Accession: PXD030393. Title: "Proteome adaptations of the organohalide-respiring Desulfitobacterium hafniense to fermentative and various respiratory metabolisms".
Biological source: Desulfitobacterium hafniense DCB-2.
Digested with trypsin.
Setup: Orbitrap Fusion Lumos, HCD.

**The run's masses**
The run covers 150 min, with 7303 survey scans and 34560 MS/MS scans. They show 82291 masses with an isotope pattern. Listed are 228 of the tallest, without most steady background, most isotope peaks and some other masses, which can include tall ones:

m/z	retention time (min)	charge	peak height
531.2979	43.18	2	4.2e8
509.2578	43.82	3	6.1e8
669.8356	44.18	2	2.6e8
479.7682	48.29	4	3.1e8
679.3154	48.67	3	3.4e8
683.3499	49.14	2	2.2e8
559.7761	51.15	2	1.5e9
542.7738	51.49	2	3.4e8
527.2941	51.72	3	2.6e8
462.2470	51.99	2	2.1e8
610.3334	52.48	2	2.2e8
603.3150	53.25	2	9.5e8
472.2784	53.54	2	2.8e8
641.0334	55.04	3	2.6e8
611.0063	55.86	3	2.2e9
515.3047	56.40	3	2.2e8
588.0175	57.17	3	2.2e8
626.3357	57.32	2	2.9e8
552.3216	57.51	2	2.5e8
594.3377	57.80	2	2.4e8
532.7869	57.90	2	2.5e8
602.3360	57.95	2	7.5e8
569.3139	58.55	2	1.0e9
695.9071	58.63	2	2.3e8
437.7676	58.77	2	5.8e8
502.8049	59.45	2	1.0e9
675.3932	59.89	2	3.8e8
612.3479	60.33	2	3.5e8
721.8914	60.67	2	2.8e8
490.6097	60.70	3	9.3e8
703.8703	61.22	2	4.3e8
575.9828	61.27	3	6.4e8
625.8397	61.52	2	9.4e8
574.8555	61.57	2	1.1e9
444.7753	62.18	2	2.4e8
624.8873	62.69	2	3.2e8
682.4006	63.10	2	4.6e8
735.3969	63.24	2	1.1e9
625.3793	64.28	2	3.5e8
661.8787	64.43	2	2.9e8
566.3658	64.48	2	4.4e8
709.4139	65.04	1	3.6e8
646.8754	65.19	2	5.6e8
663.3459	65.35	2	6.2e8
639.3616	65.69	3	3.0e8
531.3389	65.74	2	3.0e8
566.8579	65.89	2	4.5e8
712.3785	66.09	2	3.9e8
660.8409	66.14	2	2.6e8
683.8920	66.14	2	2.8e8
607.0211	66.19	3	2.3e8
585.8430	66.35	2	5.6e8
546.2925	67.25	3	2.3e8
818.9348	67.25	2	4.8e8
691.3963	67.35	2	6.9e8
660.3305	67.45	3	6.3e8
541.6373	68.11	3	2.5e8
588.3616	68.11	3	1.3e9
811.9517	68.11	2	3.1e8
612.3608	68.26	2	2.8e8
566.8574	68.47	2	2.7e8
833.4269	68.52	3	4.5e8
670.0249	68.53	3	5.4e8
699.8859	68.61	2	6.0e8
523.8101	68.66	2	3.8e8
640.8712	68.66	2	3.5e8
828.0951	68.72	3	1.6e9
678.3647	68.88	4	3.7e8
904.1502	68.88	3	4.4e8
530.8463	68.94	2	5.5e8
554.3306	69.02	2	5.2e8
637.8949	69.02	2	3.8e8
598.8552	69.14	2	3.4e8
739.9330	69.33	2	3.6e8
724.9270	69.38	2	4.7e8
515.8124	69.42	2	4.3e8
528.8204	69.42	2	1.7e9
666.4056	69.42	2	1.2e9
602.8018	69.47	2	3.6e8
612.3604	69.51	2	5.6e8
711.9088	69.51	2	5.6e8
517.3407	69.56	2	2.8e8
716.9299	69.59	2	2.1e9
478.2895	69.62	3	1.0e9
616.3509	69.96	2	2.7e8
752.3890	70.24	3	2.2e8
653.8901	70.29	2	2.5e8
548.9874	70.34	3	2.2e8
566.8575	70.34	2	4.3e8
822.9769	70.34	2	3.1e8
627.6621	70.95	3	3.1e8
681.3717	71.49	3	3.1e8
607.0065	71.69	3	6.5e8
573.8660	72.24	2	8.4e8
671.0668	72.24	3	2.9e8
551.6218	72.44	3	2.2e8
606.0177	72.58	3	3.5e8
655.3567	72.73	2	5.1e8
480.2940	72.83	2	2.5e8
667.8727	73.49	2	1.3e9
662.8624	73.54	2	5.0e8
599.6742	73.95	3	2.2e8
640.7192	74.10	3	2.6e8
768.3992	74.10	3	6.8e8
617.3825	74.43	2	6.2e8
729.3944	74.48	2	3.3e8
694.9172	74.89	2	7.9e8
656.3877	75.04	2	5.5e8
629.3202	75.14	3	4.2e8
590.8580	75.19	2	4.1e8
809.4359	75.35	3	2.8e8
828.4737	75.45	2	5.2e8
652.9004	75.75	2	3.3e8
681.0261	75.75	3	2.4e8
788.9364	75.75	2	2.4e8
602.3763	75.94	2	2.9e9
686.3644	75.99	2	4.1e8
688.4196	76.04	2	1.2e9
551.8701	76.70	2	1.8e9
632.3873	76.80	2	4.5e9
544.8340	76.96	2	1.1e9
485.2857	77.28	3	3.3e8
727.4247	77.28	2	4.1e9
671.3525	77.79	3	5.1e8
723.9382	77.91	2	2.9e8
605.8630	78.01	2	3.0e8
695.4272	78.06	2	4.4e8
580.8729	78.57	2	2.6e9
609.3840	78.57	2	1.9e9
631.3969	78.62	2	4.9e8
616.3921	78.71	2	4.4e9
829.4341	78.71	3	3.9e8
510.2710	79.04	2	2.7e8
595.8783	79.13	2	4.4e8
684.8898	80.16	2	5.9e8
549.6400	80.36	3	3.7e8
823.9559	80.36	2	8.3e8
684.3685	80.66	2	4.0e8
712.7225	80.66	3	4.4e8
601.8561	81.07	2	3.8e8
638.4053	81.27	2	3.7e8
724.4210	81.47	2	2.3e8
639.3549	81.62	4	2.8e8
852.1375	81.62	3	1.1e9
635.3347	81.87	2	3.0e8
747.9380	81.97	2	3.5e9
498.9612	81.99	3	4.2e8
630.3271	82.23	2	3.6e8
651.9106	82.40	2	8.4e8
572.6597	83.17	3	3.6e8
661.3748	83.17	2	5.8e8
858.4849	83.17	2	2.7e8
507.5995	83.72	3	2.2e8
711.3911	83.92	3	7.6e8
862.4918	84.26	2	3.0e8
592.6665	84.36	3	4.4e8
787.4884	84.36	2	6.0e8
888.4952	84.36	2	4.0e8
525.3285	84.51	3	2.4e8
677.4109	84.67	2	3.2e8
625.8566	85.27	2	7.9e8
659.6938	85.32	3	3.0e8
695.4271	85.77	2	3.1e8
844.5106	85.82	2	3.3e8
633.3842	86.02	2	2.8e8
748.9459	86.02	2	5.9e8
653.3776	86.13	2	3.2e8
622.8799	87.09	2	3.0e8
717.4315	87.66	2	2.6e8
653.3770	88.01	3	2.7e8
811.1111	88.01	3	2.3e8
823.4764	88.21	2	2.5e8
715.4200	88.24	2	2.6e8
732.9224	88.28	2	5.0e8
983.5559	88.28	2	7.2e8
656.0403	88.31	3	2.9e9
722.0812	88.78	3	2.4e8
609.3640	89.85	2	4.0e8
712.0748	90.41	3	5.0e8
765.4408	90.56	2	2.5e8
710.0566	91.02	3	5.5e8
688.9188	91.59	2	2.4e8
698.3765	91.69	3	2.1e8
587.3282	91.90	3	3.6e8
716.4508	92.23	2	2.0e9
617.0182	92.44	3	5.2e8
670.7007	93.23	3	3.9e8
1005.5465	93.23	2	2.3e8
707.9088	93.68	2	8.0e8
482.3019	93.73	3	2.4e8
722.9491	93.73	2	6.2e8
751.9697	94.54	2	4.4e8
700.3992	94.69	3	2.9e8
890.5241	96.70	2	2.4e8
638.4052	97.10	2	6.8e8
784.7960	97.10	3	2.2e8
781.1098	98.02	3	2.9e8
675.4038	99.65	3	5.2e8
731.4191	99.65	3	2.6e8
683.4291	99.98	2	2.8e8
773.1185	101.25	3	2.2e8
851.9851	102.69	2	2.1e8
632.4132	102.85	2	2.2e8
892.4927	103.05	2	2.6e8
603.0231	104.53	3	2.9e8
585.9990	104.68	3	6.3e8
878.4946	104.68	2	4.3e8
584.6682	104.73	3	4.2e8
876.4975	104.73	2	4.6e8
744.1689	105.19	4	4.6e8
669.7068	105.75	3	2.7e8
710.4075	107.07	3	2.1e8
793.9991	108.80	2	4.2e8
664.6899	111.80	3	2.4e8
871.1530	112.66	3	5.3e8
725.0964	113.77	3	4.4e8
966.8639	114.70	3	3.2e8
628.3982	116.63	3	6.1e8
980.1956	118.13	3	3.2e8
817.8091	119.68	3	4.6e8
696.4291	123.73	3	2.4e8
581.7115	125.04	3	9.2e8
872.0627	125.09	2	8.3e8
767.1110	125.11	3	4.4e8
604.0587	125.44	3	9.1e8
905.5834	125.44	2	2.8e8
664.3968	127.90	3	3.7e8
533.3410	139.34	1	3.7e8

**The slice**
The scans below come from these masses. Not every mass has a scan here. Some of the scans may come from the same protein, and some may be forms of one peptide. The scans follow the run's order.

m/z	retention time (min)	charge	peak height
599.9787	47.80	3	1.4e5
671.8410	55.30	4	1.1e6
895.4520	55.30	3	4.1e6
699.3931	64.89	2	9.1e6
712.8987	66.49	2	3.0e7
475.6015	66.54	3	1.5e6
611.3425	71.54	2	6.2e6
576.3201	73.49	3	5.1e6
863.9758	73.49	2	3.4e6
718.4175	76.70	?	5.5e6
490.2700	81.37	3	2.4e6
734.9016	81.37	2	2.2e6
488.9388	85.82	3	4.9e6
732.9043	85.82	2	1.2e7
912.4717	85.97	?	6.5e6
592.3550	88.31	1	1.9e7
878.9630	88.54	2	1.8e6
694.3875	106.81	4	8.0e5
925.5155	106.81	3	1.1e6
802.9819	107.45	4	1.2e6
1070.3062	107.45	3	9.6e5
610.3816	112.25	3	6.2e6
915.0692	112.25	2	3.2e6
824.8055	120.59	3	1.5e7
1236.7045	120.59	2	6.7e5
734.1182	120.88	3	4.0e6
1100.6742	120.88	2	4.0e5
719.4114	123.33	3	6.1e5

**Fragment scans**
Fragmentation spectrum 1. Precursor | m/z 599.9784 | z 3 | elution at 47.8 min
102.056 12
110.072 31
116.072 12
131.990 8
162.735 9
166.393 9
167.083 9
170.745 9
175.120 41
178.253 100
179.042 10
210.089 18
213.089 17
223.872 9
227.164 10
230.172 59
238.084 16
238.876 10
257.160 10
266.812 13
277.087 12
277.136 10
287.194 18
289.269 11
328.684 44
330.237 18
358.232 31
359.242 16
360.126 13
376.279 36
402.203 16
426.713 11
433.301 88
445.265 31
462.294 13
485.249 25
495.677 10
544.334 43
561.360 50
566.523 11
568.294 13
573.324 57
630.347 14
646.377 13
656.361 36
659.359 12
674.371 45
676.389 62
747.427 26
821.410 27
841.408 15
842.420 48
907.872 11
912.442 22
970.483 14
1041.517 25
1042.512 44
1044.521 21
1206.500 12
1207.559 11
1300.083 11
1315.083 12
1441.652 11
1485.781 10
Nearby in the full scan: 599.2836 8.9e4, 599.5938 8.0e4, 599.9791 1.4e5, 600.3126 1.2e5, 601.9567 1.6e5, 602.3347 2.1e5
Ranked matches:
#1 [TMT6plex]-SQQTM[Oxidation]ETADQGK[TMT6plex] (prob. 98%)
Annotation:
376.279,y1
433.301,y2
561.360,y3
676.389,y4
747.427,y5
445.265,b2
573.324,b3
674.371,b4
821.410,b5
544.334,y3-NH3
659.359,y4-NH3
656.361,b4-H2O
646.377,a4
102.056,Imm-E
230.172,whole tag

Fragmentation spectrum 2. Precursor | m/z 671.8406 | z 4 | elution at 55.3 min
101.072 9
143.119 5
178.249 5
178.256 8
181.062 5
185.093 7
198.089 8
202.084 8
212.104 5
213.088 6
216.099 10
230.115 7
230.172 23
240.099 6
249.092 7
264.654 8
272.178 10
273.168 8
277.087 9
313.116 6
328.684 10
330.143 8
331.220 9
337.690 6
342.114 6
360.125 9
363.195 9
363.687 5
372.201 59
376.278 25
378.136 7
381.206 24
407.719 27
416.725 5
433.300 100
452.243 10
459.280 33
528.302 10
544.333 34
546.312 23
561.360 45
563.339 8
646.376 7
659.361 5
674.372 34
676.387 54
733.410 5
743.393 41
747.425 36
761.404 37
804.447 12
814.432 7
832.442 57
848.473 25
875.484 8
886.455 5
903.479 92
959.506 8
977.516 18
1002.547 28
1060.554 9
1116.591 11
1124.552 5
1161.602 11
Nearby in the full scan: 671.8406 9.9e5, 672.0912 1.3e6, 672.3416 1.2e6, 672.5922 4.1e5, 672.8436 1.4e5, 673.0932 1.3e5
Relative to scan 1, this peptide measures about 886.42 Da heavier. Shared peaks include that scan's y1, y2, y3, y4 and y5.
Ranked matches:
#1 [TMT6plex]-TQSQSAAVNSQQTM[Oxidation]ETADQGK[TMT6plex] (prob. 99%)
Annotation:
376.278,y1
433.300,y2
561.360,y3
676.387,y4
747.425,y5
848.473,y6
977.516,y7
1124.552,y8
331.220,b1
459.280,b2
546.312,b3
674.372,b4
761.404,b5
832.442,b6
903.479,b7
1002.547,b8
1116.591,b9
544.333,y3-NH3
659.361,y4-NH3
959.506,y7-H2O
1060.554,y8-CH4SO
1161.602,y9-CH4SO
528.302,b3-H2O
743.393,b5-H2O
814.432,b6-H2O
886.455,b7-NH3
646.376,a4
733.410,a5
804.447,a6
875.484,a7
198.089,internal-QS-H2O
202.084,internal-NS
212.104,internal-QT-H2O
216.099,internal-QS
230.115,internal-QT
249.092,internal-TM[Oxidation]
277.087,internal-M[Oxidation]E
330.143,internal-NSQ
360.125,internal-TM[Oxidation]E-H2O
378.136,internal-TM[Oxidation]E
101.072,Imm-Q
230.172,whole tag

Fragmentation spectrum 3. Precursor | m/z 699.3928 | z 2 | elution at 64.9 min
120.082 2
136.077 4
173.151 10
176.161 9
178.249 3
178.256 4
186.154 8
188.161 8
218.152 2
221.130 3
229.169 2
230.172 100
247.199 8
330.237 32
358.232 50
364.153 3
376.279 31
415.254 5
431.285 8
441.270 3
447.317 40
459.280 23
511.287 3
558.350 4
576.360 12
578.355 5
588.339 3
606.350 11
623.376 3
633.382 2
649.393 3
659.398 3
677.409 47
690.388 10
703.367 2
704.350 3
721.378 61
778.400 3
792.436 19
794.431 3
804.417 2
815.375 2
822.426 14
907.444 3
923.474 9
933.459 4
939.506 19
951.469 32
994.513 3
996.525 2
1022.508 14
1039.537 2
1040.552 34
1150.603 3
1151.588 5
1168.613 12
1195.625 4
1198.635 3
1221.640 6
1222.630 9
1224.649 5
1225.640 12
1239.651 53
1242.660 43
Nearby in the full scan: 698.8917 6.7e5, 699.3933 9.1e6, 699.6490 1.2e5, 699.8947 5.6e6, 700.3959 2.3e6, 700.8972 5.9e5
Ranked matches:
#1 [TMT6plex]-QTFDTEAK[TMT6plex] (prob. 99%)
Annotation:
376.279,y1
447.317,y2
576.360,y3
677.409,y4
792.436,y5
939.506,y6
1040.552,y7
358.232,b1
459.280,b2
606.350,b3
721.378,b4
822.426,b5
951.469,b6
1022.508,b7
558.350,y3-H2O
659.398,y4-H2O
441.270,b2-H2O
588.339,b3-H2O
703.367,b4-H2O
704.350,b4-NH3
804.417,b5-H2O
933.459,b6-H2O
330.237,a1
431.285,a2
578.355,a3
794.431,a5
923.474,a6
994.513,a7
690.388,prec-H2O++
364.153,internal-TFD
120.082,Imm-F
230.172,whole tag

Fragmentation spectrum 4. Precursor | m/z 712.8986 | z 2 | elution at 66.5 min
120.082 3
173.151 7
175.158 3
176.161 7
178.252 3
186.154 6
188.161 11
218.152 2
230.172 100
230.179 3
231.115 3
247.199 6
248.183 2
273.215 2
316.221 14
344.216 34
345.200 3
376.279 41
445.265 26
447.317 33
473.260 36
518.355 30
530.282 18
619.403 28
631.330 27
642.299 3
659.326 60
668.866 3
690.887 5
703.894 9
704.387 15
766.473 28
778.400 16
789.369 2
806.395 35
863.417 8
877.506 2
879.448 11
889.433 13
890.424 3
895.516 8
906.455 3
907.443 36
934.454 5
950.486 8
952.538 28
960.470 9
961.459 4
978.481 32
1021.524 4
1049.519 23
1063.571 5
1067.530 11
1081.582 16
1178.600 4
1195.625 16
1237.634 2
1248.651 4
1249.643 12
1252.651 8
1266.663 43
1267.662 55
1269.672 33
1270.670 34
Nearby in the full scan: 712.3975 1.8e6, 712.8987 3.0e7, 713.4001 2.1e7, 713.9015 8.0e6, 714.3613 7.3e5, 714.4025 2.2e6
Ranked matches:
#1 [TMT6plex]-NEGEFTAAK[TMT6plex] (prob. 99%)
Annotation:
376.279,y1
447.317,y2
518.355,y3
619.403,y4
766.473,y5
895.516,y6
952.538,y7
1081.582,y8
344.216,b1
473.260,b2
530.282,b3
659.326,b4
806.395,b5
907.443,b6
978.481,b7
1049.519,b8
877.506,y6-H2O
1063.571,y8-H2O
642.299,b4-NH3
789.369,b5-NH3
889.433,b6-H2O
890.424,b6-NH3
960.470,b7-H2O
961.459,b7-NH3
316.221,a1
445.265,a2
631.330,a4
778.400,a5
879.448,a6
950.486,a7
1021.524,a8
703.894,prec-H2O++
704.387,prec-NH3++
120.082,Imm-F
230.172,whole tag

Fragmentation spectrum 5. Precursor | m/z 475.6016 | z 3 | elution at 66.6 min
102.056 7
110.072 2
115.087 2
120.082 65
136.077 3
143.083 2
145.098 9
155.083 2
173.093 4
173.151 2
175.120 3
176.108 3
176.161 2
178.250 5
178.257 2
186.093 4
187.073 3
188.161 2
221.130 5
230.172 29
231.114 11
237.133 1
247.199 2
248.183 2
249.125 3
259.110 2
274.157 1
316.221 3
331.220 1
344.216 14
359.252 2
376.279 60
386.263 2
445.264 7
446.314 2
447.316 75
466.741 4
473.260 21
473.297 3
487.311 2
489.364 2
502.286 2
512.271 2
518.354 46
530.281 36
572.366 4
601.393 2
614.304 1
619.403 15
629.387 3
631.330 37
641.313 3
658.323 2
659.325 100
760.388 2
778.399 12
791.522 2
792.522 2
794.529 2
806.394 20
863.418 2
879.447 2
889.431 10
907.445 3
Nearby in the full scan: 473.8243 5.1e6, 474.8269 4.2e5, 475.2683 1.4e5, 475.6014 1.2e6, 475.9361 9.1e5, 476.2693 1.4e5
The same neutral mass as scan 4, in a different charge state and at about the same time. Shared peaks include that scan's b3, b4, b5, b6, y1, y2, y3 and y4.
Ranked matches:
#1 [TMT6plex]-NEGEFTAAK[TMT6plex] (prob. 99%)
Annotation:
376.279,y1
447.316,y2
518.354,y3
619.403,y4
344.216,b1
473.260,b2
530.281,b3
659.325,b4
806.394,b5
907.445,b6
359.252,y1-NH3
601.393,y4-H2O
512.271,b3-H2O
641.313,b4-H2O
889.431,b6-H2O
316.221,a1
445.264,a2
502.286,a3
631.330,a4
778.399,a5
879.447,a6
115.087,internal-AA-CO
143.083,internal-AA
145.098,internal-TA-CO
155.083,internal-TA-H2O
173.093,internal-TA
187.073,internal-EG
221.130,internal-FT-CO
231.114,internal-FT-H2O
249.125,internal-FT
102.056,Imm-E
120.082,Imm-F
230.172,whole tag

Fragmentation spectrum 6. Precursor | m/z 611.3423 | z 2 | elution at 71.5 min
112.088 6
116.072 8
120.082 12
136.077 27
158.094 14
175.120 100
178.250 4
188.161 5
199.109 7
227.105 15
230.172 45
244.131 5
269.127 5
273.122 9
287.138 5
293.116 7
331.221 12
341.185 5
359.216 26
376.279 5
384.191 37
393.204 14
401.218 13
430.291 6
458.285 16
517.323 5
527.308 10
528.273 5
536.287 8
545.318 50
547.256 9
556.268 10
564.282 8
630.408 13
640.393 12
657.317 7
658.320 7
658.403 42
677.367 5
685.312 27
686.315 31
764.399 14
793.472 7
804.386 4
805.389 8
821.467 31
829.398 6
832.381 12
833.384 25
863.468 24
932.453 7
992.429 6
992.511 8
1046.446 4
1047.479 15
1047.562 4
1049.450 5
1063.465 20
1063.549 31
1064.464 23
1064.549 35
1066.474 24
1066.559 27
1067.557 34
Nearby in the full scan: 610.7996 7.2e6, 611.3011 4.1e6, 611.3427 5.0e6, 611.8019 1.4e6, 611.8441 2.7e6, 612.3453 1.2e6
Ranked matches:
#1 [TMT6plex]-Q[Deamidated]VSIYPER (prob. 99%)
Annotation:
175.120,y1
401.218,y3
564.282,y4
677.367,y5
764.399,y6
863.468,y7
359.216,b1
458.285,b2
545.318,b3
658.403,b4
821.467,b5
1047.562,b7
158.094,y1-NH3
287.138,y2-NH3
384.191,y3-NH3
547.256,y4-NH3
527.308,b3-H2O
640.393,b4-H2O
331.221,a1
430.291,a2
517.323,a3
630.408,a4
793.472,a5
199.109,internal-PE-CO
227.105,internal-PE
112.088,Imm-R-NH3
136.077,Imm-Y
230.172,whole tag

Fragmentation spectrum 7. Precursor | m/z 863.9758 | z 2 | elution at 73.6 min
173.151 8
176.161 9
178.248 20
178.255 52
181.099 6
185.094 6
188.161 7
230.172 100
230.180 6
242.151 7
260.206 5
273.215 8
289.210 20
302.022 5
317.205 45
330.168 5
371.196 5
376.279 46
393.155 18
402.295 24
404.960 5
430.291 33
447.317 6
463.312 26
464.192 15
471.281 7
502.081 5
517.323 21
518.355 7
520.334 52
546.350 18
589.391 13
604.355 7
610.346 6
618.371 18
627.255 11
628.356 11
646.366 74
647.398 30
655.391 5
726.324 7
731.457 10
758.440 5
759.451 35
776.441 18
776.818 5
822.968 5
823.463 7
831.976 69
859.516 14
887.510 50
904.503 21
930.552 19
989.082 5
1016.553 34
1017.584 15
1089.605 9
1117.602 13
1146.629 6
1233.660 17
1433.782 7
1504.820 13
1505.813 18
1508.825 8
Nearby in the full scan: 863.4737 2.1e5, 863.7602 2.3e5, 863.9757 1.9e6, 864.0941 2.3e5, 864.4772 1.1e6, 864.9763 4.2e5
Ranked matches:
#1 [TMT6plex]-SISELQETM[Oxidation]SK[TMT6plex] (prob. 99%)
Annotation:
376.279,y1
463.312,y2
610.346,y3
317.205,b1
430.291,b2
517.323,b3
646.366,b4
759.451,b5
887.510,b6
1016.553,b7
1117.602,b8
546.350,y3-CH4SO
647.398,y4-CH4SO
776.441,y5-CH4SO
904.503,y6-CH4SO
1017.584,y7-CH4SO
1146.629,y8-CH4SO
1233.660,y9-CH4SO
628.356,b4-H2O
289.210,a1
402.295,a2
618.371,a4
731.457,a5
859.516,a6
1089.605,a8
831.976,prec-CH4SO++
330.168,internal-ISE
371.196,internal-ELQ
230.172,whole tag

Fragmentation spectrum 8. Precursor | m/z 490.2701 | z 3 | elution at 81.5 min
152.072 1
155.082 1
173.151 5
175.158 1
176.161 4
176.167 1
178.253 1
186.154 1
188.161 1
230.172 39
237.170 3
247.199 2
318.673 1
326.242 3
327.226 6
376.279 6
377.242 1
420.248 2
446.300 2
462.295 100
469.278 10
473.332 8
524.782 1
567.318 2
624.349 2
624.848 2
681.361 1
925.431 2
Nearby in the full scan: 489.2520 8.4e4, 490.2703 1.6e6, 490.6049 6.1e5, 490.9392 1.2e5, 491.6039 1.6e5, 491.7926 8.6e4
Ranked matches:
#1 [TMT6plex]-W[Trp->Kynurenin]FNEDAPK[TMT6plex] (prob. 40%)
Annotation:
376.279,y1
473.332,y2
237.170,y2++
420.248,b1
567.318,b2
681.361,b3
925.431,b5
230.172,whole tag

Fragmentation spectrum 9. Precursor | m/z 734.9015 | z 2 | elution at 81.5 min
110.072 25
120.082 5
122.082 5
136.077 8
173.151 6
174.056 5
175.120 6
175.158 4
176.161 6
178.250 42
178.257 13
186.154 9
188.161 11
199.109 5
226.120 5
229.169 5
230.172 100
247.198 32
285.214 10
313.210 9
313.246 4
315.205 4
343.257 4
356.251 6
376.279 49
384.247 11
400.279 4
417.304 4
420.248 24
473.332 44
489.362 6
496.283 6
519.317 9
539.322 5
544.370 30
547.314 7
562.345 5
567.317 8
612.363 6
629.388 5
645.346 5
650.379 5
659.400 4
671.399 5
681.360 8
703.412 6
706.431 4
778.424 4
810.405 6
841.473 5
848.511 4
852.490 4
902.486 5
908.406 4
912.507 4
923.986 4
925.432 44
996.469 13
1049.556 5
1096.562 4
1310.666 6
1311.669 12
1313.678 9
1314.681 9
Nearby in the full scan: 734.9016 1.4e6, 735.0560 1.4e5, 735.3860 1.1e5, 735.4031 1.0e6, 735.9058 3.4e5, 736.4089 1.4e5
Ranked matches:
#1 [TMT6plex]-W[Trp->Kynurenin]FNEDAPK[TMT6plex] (prob. 90%)
Annotation:
376.279,y1
473.332,y2
544.370,y3
659.400,y4
902.486,y6
1049.556,y7
420.248,b1
567.317,b2
681.360,b3
810.405,b4
925.432,b5
996.469,b6
908.406,b5-NH3
539.322,a2
120.082,Imm-F
230.172,whole tag

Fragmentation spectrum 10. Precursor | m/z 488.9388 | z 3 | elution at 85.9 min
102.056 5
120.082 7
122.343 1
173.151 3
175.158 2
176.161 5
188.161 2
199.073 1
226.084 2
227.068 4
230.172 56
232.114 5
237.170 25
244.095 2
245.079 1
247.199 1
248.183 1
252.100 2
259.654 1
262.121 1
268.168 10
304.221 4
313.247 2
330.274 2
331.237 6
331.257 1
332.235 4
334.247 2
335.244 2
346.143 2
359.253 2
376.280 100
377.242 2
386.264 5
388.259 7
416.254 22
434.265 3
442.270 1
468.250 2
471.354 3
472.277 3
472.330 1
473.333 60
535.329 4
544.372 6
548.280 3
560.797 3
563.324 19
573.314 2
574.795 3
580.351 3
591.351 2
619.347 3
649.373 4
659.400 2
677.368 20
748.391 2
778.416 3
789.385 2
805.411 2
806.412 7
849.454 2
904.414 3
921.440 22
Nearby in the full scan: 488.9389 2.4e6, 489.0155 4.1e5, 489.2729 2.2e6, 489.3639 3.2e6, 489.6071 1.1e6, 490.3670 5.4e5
Compared with scan 9, this peptide measures about 3.99 Da lighter. Shared peaks include that scan's y1, y2, y3 and y4. Shifted by that mass: that scan's b1 to 416.254, b2 to 563.324, b3 to 677.368, b4 to 806.412, b5 to 921.440.
Ranked matches:
#1 [TMT6plex]-WFNEDAPK[TMT6plex] (prob. 99%)
Annotation:
376.280,y1
473.333,y2
237.170,y2++
544.372,y3
659.400,y4
416.254,b1
563.324,b2
677.368,b3
806.412,b4
921.440,b5
359.253,y1-NH3
789.385,b4-NH3
904.414,b5-NH3
388.259,a1
535.329,a2
649.373,a3
778.416,a4
226.084,internal-NE-H2O
227.068,internal-ED-H2O
244.095,internal-NE
245.079,internal-ED
262.121,internal-FN
102.056,Imm-E
120.082,Imm-F
230.172,whole tag

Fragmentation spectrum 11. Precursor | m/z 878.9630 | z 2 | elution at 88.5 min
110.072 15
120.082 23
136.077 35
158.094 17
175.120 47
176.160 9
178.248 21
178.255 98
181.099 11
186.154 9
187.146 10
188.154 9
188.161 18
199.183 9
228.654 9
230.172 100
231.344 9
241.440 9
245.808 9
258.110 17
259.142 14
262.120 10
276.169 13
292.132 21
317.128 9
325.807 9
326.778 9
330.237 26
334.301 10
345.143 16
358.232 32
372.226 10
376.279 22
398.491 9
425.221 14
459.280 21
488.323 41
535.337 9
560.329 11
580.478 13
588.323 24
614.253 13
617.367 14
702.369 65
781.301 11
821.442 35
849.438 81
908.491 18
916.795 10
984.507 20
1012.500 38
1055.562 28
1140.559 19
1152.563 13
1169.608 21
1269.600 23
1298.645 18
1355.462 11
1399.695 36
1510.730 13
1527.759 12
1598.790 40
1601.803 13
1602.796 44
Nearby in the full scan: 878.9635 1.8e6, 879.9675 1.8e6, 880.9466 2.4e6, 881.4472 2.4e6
Ranked matches:
#1 [TMT6plex]-QTENFYQEVLTR (prob. 99%)
Annotation:
175.120,y1
276.169,y2
488.323,y4
617.367,y5
908.491,y7
1055.562,y8
1169.608,y9
1298.645,y10
1399.695,y11
358.232,b1
459.280,b2
588.323,b3
702.369,b4
849.438,b5
1012.500,b6
1140.559,b7
1269.600,b8
158.094,y1-NH3
259.142,y2-NH3
372.226,y3-NH3
330.237,a1
560.329,a3
821.442,a5
984.507,a6
258.110,internal-QE
262.120,internal-NF
292.132,internal-YQ
345.143,internal-TEN
120.082,Imm-F
136.077,Imm-Y
230.172,whole tag

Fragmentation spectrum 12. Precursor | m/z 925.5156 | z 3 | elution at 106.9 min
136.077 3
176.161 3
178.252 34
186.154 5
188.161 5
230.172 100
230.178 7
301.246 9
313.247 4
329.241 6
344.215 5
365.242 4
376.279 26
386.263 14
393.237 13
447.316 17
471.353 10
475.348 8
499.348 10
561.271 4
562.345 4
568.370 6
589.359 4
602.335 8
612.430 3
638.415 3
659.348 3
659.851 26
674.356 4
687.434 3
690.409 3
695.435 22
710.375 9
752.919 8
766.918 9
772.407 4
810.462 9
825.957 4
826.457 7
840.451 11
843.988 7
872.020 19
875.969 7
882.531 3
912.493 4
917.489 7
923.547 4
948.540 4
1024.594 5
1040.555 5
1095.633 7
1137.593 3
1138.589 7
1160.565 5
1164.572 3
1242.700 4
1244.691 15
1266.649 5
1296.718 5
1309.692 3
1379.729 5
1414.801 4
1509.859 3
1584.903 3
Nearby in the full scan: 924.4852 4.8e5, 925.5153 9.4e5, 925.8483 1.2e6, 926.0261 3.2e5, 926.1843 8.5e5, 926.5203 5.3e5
Ranked matches:
#1 [TMT6plex]-NC[Carbamidomethyl]GLGK[TMT6plex]DDTLFATIDGYVK[TMT6plex] (prob. 99%)
Annotation:
376.279,y1
475.348,y2
638.415,y3
695.435,y4
810.462,y5
923.547,y6
1024.594,y7
1095.633,y8
1242.700,y9
344.215,b1
561.271,b3
674.356,b4
602.335,b7++
659.851,b8++
710.375,b9++
766.918,b10++
840.451,b11++
875.969,b12++
1040.555,b15++
917.489,b13-H2O++
136.077,Imm-Y
230.172,whole tag

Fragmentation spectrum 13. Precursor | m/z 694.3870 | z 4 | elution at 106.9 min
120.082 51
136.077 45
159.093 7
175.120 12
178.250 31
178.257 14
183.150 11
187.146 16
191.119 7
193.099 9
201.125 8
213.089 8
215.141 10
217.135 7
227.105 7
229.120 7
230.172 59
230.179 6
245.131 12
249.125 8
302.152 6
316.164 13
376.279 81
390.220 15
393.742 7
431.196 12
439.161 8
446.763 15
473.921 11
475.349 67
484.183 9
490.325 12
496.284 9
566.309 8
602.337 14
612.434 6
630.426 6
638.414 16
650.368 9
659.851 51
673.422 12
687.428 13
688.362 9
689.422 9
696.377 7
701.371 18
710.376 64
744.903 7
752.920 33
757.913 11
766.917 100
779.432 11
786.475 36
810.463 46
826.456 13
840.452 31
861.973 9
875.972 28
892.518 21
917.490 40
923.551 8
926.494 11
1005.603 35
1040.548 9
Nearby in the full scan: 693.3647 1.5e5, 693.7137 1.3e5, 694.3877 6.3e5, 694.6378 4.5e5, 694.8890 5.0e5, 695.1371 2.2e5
The same neutral mass as scan 12, in a different charge state and at about the same time. Recurring here: that scan's b11++, b12++, b15++, y1, y2, y3, y5 and y6.
Ranked matches:
#1 [TMT6plex]-NC[Carbamidomethyl]GLGK[TMT6plex]DDTLFATIDGYVK[TMT6plex] (prob. 99%)
Annotation:
376.279,y1
475.349,y2
638.414,y3
810.463,y5
923.551,y6
602.337,b7++
659.851,b8++
710.376,b9++
766.917,b10++
840.452,b11++
875.972,b12++
926.494,b13++
1040.548,b15++
701.371,b9-H2O++
757.913,b10-H2O++
917.490,b13-H2O++
187.146,internal-TL-CO
201.125,internal-ID-CO
215.141,internal-TL
229.120,internal-ID
120.082,Imm-F
136.077,Imm-Y
230.172,whole tag

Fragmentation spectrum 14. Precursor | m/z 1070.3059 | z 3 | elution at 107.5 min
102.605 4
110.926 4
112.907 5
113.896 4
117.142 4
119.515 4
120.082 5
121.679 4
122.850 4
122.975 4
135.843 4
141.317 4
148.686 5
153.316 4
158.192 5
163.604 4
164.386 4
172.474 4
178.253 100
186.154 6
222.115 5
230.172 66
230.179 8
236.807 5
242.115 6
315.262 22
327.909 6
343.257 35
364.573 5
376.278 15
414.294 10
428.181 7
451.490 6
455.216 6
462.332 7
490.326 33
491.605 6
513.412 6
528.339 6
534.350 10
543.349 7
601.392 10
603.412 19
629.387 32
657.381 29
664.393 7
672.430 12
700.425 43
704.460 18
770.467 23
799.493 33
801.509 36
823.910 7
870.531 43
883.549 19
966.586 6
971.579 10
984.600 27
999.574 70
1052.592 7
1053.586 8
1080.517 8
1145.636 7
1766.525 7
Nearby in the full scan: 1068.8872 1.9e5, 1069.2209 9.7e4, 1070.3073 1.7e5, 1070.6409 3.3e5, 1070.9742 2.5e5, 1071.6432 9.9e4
Ranked matches:
#1 [TMT6plex]-LANELLTPSGGEILIDGQK[TMT6plex]PGIGTK[TMT6plex] (prob. 99%)
Annotation:
376.278,y1
534.350,y3
704.460,y5
801.509,y6
672.430,y9++
343.257,b1
414.294,b2
528.339,b3
657.381,b4
770.467,b5
883.549,b6
984.600,b7
966.586,b7-H2O
315.262,a1
629.387,a4
242.115,internal-PSG
428.181,internal-PSGGE
543.349,internal-GQK[TMT6plex]
230.172,whole tag

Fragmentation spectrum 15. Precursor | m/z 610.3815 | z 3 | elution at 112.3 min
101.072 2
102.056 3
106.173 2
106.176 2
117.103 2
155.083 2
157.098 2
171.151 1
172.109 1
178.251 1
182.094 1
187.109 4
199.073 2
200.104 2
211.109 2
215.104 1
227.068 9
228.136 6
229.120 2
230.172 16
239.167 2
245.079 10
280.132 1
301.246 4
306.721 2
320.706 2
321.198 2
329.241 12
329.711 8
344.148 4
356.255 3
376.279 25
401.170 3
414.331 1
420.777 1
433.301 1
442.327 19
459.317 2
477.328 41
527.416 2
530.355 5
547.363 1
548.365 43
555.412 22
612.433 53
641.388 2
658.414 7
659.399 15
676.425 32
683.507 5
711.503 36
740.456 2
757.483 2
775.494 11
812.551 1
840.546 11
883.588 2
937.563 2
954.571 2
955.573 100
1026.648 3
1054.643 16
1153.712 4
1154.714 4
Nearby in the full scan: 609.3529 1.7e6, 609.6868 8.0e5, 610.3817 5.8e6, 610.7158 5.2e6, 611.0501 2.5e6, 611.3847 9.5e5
Ranked matches:
#1 [TMT6plex]-VLLGVEDVVQATK[TMT6plex] (prob. 99%)
Annotation:
376.279,y1
477.328,y2
239.167,y2++
548.365,y3
676.425,y4
775.494,y5
329.241,b1
442.327,b2
555.412,b3
612.433,b4
711.503,b5
840.546,b6
955.573,b7
1054.643,b8
1153.712,b9
459.317,y2-H2O
530.355,y3-H2O
658.414,y4-H2O
659.399,y4-NH3
329.711,y4-H2O++
757.483,y5-H2O
937.563,b7-H2O
301.246,a1
414.331,a2
527.416,a3
683.507,a5
812.551,a6
1026.648,a8
157.098,internal-GV
172.109,internal-QA-CO
187.109,internal-DV-CO
200.104,internal-QA
211.109,internal-VE-H2O
215.104,internal-DV
227.068,internal-ED-H2O
228.136,internal-VQ
229.120,internal-VE
245.079,internal-ED
344.148,internal-VED
401.170,internal-GVED
101.072,Imm-Q
102.056,Imm-E
230.172,whole tag
1154.714,b9 13C

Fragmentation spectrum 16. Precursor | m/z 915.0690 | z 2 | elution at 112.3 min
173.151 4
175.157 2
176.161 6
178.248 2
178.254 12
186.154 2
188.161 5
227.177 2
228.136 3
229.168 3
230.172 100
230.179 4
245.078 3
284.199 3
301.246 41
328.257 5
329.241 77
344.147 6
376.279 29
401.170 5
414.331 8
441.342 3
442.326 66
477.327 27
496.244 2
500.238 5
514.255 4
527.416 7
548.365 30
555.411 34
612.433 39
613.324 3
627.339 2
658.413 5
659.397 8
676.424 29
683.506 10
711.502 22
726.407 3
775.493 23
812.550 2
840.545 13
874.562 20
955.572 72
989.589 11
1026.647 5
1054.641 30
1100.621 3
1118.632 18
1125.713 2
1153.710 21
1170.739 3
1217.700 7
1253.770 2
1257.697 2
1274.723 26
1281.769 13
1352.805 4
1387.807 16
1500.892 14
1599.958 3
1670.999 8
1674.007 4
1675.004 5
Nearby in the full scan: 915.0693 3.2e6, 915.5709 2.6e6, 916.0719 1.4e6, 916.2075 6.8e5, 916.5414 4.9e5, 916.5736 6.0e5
The same neutral mass as scan 15, at another charge and at about the same time. Shared peaks include that scan's b7, b8, b9, y1, y2, y3, y4 and y5.
Ranked matches:
#1 [TMT6plex]-VLLGVEDVVQATK[TMT6plex] (prob. 99%)
Annotation:
376.279,y1
477.327,y2
548.365,y3
676.424,y4
775.493,y5
874.562,y6
989.589,y7
1118.632,y8
1217.700,y9
1274.723,y10
1387.807,y11
1500.892,y12
329.241,b1
442.326,b2
555.411,b3
612.433,b4
711.502,b5
840.545,b6
955.572,b7
1054.641,b8
1153.710,b9
1281.769,b10
1352.805,b11
658.413,y4-H2O
659.397,y4-NH3
1100.621,y8-H2O
1257.697,y10-NH3
301.246,a1
414.331,a2
527.416,a3
683.506,a5
812.550,a6
1026.647,a8
1125.713,a9
1253.770,a10
227.177,internal-LL
228.136,internal-VQ
245.078,internal-ED
284.199,internal-LLG
344.147,internal-VED
401.170,internal-GVED
230.172,whole tag

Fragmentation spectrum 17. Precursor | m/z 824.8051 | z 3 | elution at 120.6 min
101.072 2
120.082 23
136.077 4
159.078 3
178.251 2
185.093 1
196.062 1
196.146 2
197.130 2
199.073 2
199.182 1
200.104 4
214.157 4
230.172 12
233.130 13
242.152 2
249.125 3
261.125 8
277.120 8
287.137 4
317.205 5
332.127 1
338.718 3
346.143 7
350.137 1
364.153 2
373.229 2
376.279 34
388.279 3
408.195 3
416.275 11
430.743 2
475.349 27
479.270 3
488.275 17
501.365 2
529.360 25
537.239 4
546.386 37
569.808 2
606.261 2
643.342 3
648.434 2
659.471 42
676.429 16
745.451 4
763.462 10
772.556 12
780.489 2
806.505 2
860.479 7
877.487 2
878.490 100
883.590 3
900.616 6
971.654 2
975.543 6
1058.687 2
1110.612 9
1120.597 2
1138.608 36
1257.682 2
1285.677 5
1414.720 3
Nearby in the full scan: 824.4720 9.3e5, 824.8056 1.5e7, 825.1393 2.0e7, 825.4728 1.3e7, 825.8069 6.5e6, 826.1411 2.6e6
Ranked matches:
#1 [TMT6plex]-SVLFSDPYFESAQIIAVK[TMT6plex] (prob. 99%)
Annotation:
376.279,y1
475.349,y2
546.386,y3
659.471,y4
772.556,y5
900.616,y6
971.654,y7
1058.687,y8
317.205,b1
416.275,b2
529.360,b3
676.429,b4
763.462,b5
878.490,b6
975.543,b7
1138.608,b8
1285.677,b9
1414.720,b10
883.590,y6-NH3
745.451,b5-H2O
860.479,b6-H2O
1120.597,b8-H2O
388.279,a2
501.365,a3
648.434,a4
1110.612,a8
1257.682,a9
159.078,internal-SA
200.104,internal-AQ
214.157,internal-QI-CO
233.130,internal-PY-CO
242.152,internal-QI
249.125,internal-FE-CO
261.125,internal-PY
277.120,internal-FE
287.137,internal-SAQ
332.127,internal-FSD-H2O
346.143,internal-FES-H2O
350.137,internal-FSD
364.153,internal-FES
408.195,internal-PYF
537.239,internal-PYFE
101.072,Imm-Q
120.082,Imm-F
136.077,Imm-Y
230.172,whole tag

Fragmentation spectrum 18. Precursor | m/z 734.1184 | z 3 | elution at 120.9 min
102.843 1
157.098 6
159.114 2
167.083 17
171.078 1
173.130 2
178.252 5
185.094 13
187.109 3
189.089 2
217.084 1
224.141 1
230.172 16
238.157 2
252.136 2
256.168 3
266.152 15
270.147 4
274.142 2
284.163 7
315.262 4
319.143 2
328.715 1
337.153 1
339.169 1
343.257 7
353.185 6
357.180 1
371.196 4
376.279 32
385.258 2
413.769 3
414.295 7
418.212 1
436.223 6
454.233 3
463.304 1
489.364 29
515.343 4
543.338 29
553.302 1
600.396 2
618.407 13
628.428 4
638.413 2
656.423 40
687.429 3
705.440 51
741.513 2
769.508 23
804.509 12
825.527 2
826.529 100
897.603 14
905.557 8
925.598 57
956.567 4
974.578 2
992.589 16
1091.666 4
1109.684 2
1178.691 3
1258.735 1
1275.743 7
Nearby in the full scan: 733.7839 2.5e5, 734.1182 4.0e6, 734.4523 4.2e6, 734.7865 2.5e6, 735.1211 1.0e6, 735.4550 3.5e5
Ranked matches:
#1 [TMT6plex]-LAELLGVPSVSTVSELK[TMT6plex] (prob. 99%)
Annotation:
376.279,y1
489.364,y2
618.407,y3
705.440,y4
804.509,y5
905.557,y6
992.589,y7
1091.666,y8
1178.691,y9
1275.743,y10
343.257,b1
414.295,b2
543.338,b3
656.423,b4
769.508,b5
826.529,b6
925.598,b7
1109.684,b9
600.396,y3-H2O
687.429,y4-H2O
974.578,y7-H2O
638.413,b4-H2O
315.262,a1
515.343,a3
628.428,a4
741.513,a5
897.603,a7
157.098,internal-GV
159.114,internal-SV-CO
167.083,internal-PS-H2O
171.078,internal-ST-H2O
185.094,internal-PS
187.109,internal-SV
189.089,internal-ST
217.084,internal-SE
266.152,internal-VPS-H2O
274.142,internal-SVS
284.163,internal-VPS
371.196,internal-PSVS
230.172,whole tag

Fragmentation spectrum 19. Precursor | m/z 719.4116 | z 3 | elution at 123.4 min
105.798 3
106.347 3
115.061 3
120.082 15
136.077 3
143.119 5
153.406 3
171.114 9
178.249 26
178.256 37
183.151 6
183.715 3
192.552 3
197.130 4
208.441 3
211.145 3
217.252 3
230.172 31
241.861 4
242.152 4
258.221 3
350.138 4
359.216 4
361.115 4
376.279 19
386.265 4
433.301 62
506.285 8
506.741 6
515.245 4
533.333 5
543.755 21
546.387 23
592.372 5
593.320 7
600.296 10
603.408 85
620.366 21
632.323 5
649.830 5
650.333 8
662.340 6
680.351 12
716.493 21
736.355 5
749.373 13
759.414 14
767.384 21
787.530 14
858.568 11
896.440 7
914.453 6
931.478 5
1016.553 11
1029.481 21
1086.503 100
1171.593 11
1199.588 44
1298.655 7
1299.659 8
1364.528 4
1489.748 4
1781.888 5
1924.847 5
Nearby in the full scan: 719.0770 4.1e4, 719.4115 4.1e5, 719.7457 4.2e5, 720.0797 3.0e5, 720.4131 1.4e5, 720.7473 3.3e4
Ranked matches:
#1 [TMT6plex]-FESSSFDGLVAAIGLGK[TMT6plex] (prob. 99%)
Annotation:
376.279,y1
433.301,y2
546.387,y3
603.408,y4
716.493,y5
787.530,y6
858.568,y7
506.285,b2
593.320,b3
680.351,b4
767.384,b5
914.453,b6
1029.481,b7
1086.503,b8
1199.588,b9
1298.655,b10
662.340,b4-H2O
749.373,b5-H2O
896.440,b6-H2O
1171.593,a9
143.119,internal-GL-CO
171.114,internal-GL
242.152,internal-VAA
350.138,internal-SFD
120.082,Imm-F
230.172,whole tag
1299.659,b10 13C

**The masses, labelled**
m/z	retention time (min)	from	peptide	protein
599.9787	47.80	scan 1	[TMT6plex]-SQQTM[Oxidation]ETADQGK[TMT6plex]	Methyl-accepting chemotaxis sensory transducer (B8FVN3)
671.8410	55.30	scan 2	[TMT6plex]-TQSQSAAVNSQQTM[Oxidation]ETADQGK[TMT6plex]	Methyl-accepting chemotaxis sensory transducer (B8FVN3)
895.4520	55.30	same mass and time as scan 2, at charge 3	[TMT6plex]-TQSQSAAVNSQQTM[Oxidation]ETADQGK[TMT6plex]	Methyl-accepting chemotaxis sensory transducer (B8FVN3)
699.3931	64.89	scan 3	[TMT6plex]-QTFDTEAK[TMT6plex]	Electron transfer flavoprotein subunit beta (B8FWN8)
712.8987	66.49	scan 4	[TMT6plex]-NEGEFTAAK[TMT6plex]	Methyl-accepting chemotaxis sensory transducer (B8FVN3)
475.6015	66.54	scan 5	[TMT6plex]-NEGEFTAAK[TMT6plex]	Methyl-accepting chemotaxis sensory transducer (B8FVN3)
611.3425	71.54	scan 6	[TMT6plex]-Q[Deamidated]VSIYPER	rpmA
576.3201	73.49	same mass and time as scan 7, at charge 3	[TMT6plex]-SISELQETM[Oxidation]SK[TMT6plex]	Methyl-accepting chemotaxis sensory transducer (B8FVN3)
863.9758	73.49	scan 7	[TMT6plex]-SISELQETM[Oxidation]SK[TMT6plex]	Methyl-accepting chemotaxis sensory transducer (B8FVN3)
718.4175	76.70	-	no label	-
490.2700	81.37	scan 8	[TMT6plex]-W[Trp->Kynurenin]FNEDAPK[TMT6plex] (only a guess)	Extracellular solute-binding protein family 3 (B8FYZ5), if the peptide is right
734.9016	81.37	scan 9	[TMT6plex]-W[Trp->Kynurenin]FNEDAPK[TMT6plex]	Extracellular solute-binding protein family 3 (B8FYZ5)
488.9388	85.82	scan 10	[TMT6plex]-WFNEDAPK[TMT6plex]	Extracellular solute-binding protein family 3 (B8FYZ5)
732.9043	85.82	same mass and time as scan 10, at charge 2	[TMT6plex]-WFNEDAPK[TMT6plex]	Extracellular solute-binding protein family 3 (B8FYZ5)
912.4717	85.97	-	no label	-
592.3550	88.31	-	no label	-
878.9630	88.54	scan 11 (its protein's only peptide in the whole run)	[TMT6plex]-QTENFYQEVLTR	Glycosyl transferase group 1 (B8FZ02) (rests on one peptide)
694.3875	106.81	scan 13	[TMT6plex]-NC[Carbamidomethyl]GLGK[TMT6plex]DDTLFATIDGYVK[TMT6plex]	rpmA
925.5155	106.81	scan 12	[TMT6plex]-NC[Carbamidomethyl]GLGK[TMT6plex]DDTLFATIDGYVK[TMT6plex]	rpmA
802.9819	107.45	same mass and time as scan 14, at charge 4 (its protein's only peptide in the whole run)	[TMT6plex]-LANELLTPSGGEILIDGQK[TMT6plex]PGIGTK[TMT6plex]	ABC transporter related (B8FV66) (rests on one peptide)
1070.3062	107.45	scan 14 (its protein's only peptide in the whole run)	[TMT6plex]-LANELLTPSGGEILIDGQK[TMT6plex]PGIGTK[TMT6plex]	ABC transporter related (B8FV66) (rests on one peptide)
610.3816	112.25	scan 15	[TMT6plex]-VLLGVEDVVQATK[TMT6plex]	Methyl-accepting chemotaxis sensory transducer (B8FVN3)
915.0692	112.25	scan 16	[TMT6plex]-VLLGVEDVVQATK[TMT6plex]	Methyl-accepting chemotaxis sensory transducer (B8FVN3)
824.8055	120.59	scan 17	[TMT6plex]-SVLFSDPYFESAQIIAVK[TMT6plex]	Extracellular solute-binding protein family 3 (B8FYZ5)
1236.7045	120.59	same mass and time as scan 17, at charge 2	[TMT6plex]-SVLFSDPYFESAQIIAVK[TMT6plex]	Extracellular solute-binding protein family 3 (B8FYZ5)
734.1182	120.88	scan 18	[TMT6plex]-LAELLGVPSVSTVSELK[TMT6plex]	Electron transfer flavoprotein subunit beta (B8FWN8)
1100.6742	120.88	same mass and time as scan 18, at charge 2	[TMT6plex]-LAELLGVPSVSTVSELK[TMT6plex]	Electron transfer flavoprotein subunit beta (B8FWN8)
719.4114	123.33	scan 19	[TMT6plex]-FESSSFDGLVAAIGLGK[TMT6plex]	Extracellular solute-binding protein family 3 (B8FYZ5)

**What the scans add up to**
- Scans 1, 2, 4, 5, 7, 15 and 16: 5 peptides of Methyl-accepting chemotaxis sensory transducer (Dhaf_4430, B8FVN3). These scans cover residues 63-71, 164-174, 278-298 and 395-407 of its 641 residues.
- Scans 3 and 18: 2 peptides of Electron transfer flavoprotein subunit beta (Dhaf_4535, B8FWN8). These scans cover residues 9-16 and 131-147 of its 260 residues.
- Scans 6, 12 and 13: 2 peptides of Large ribosomal subunit protein bL27 (rpmA, B8FUS1). These scans cover residues 58-76 and 86-93 of its 98 residues.
- Scans 9, 10, 17 and 19: 3 peptides of Extracellular solute-binding protein family 3 (Dhaf_4752, B8FYZ5). These scans cover residues 89-105, 122-139 and 261-268 of its 269 residues. Scan 8 may belong here too.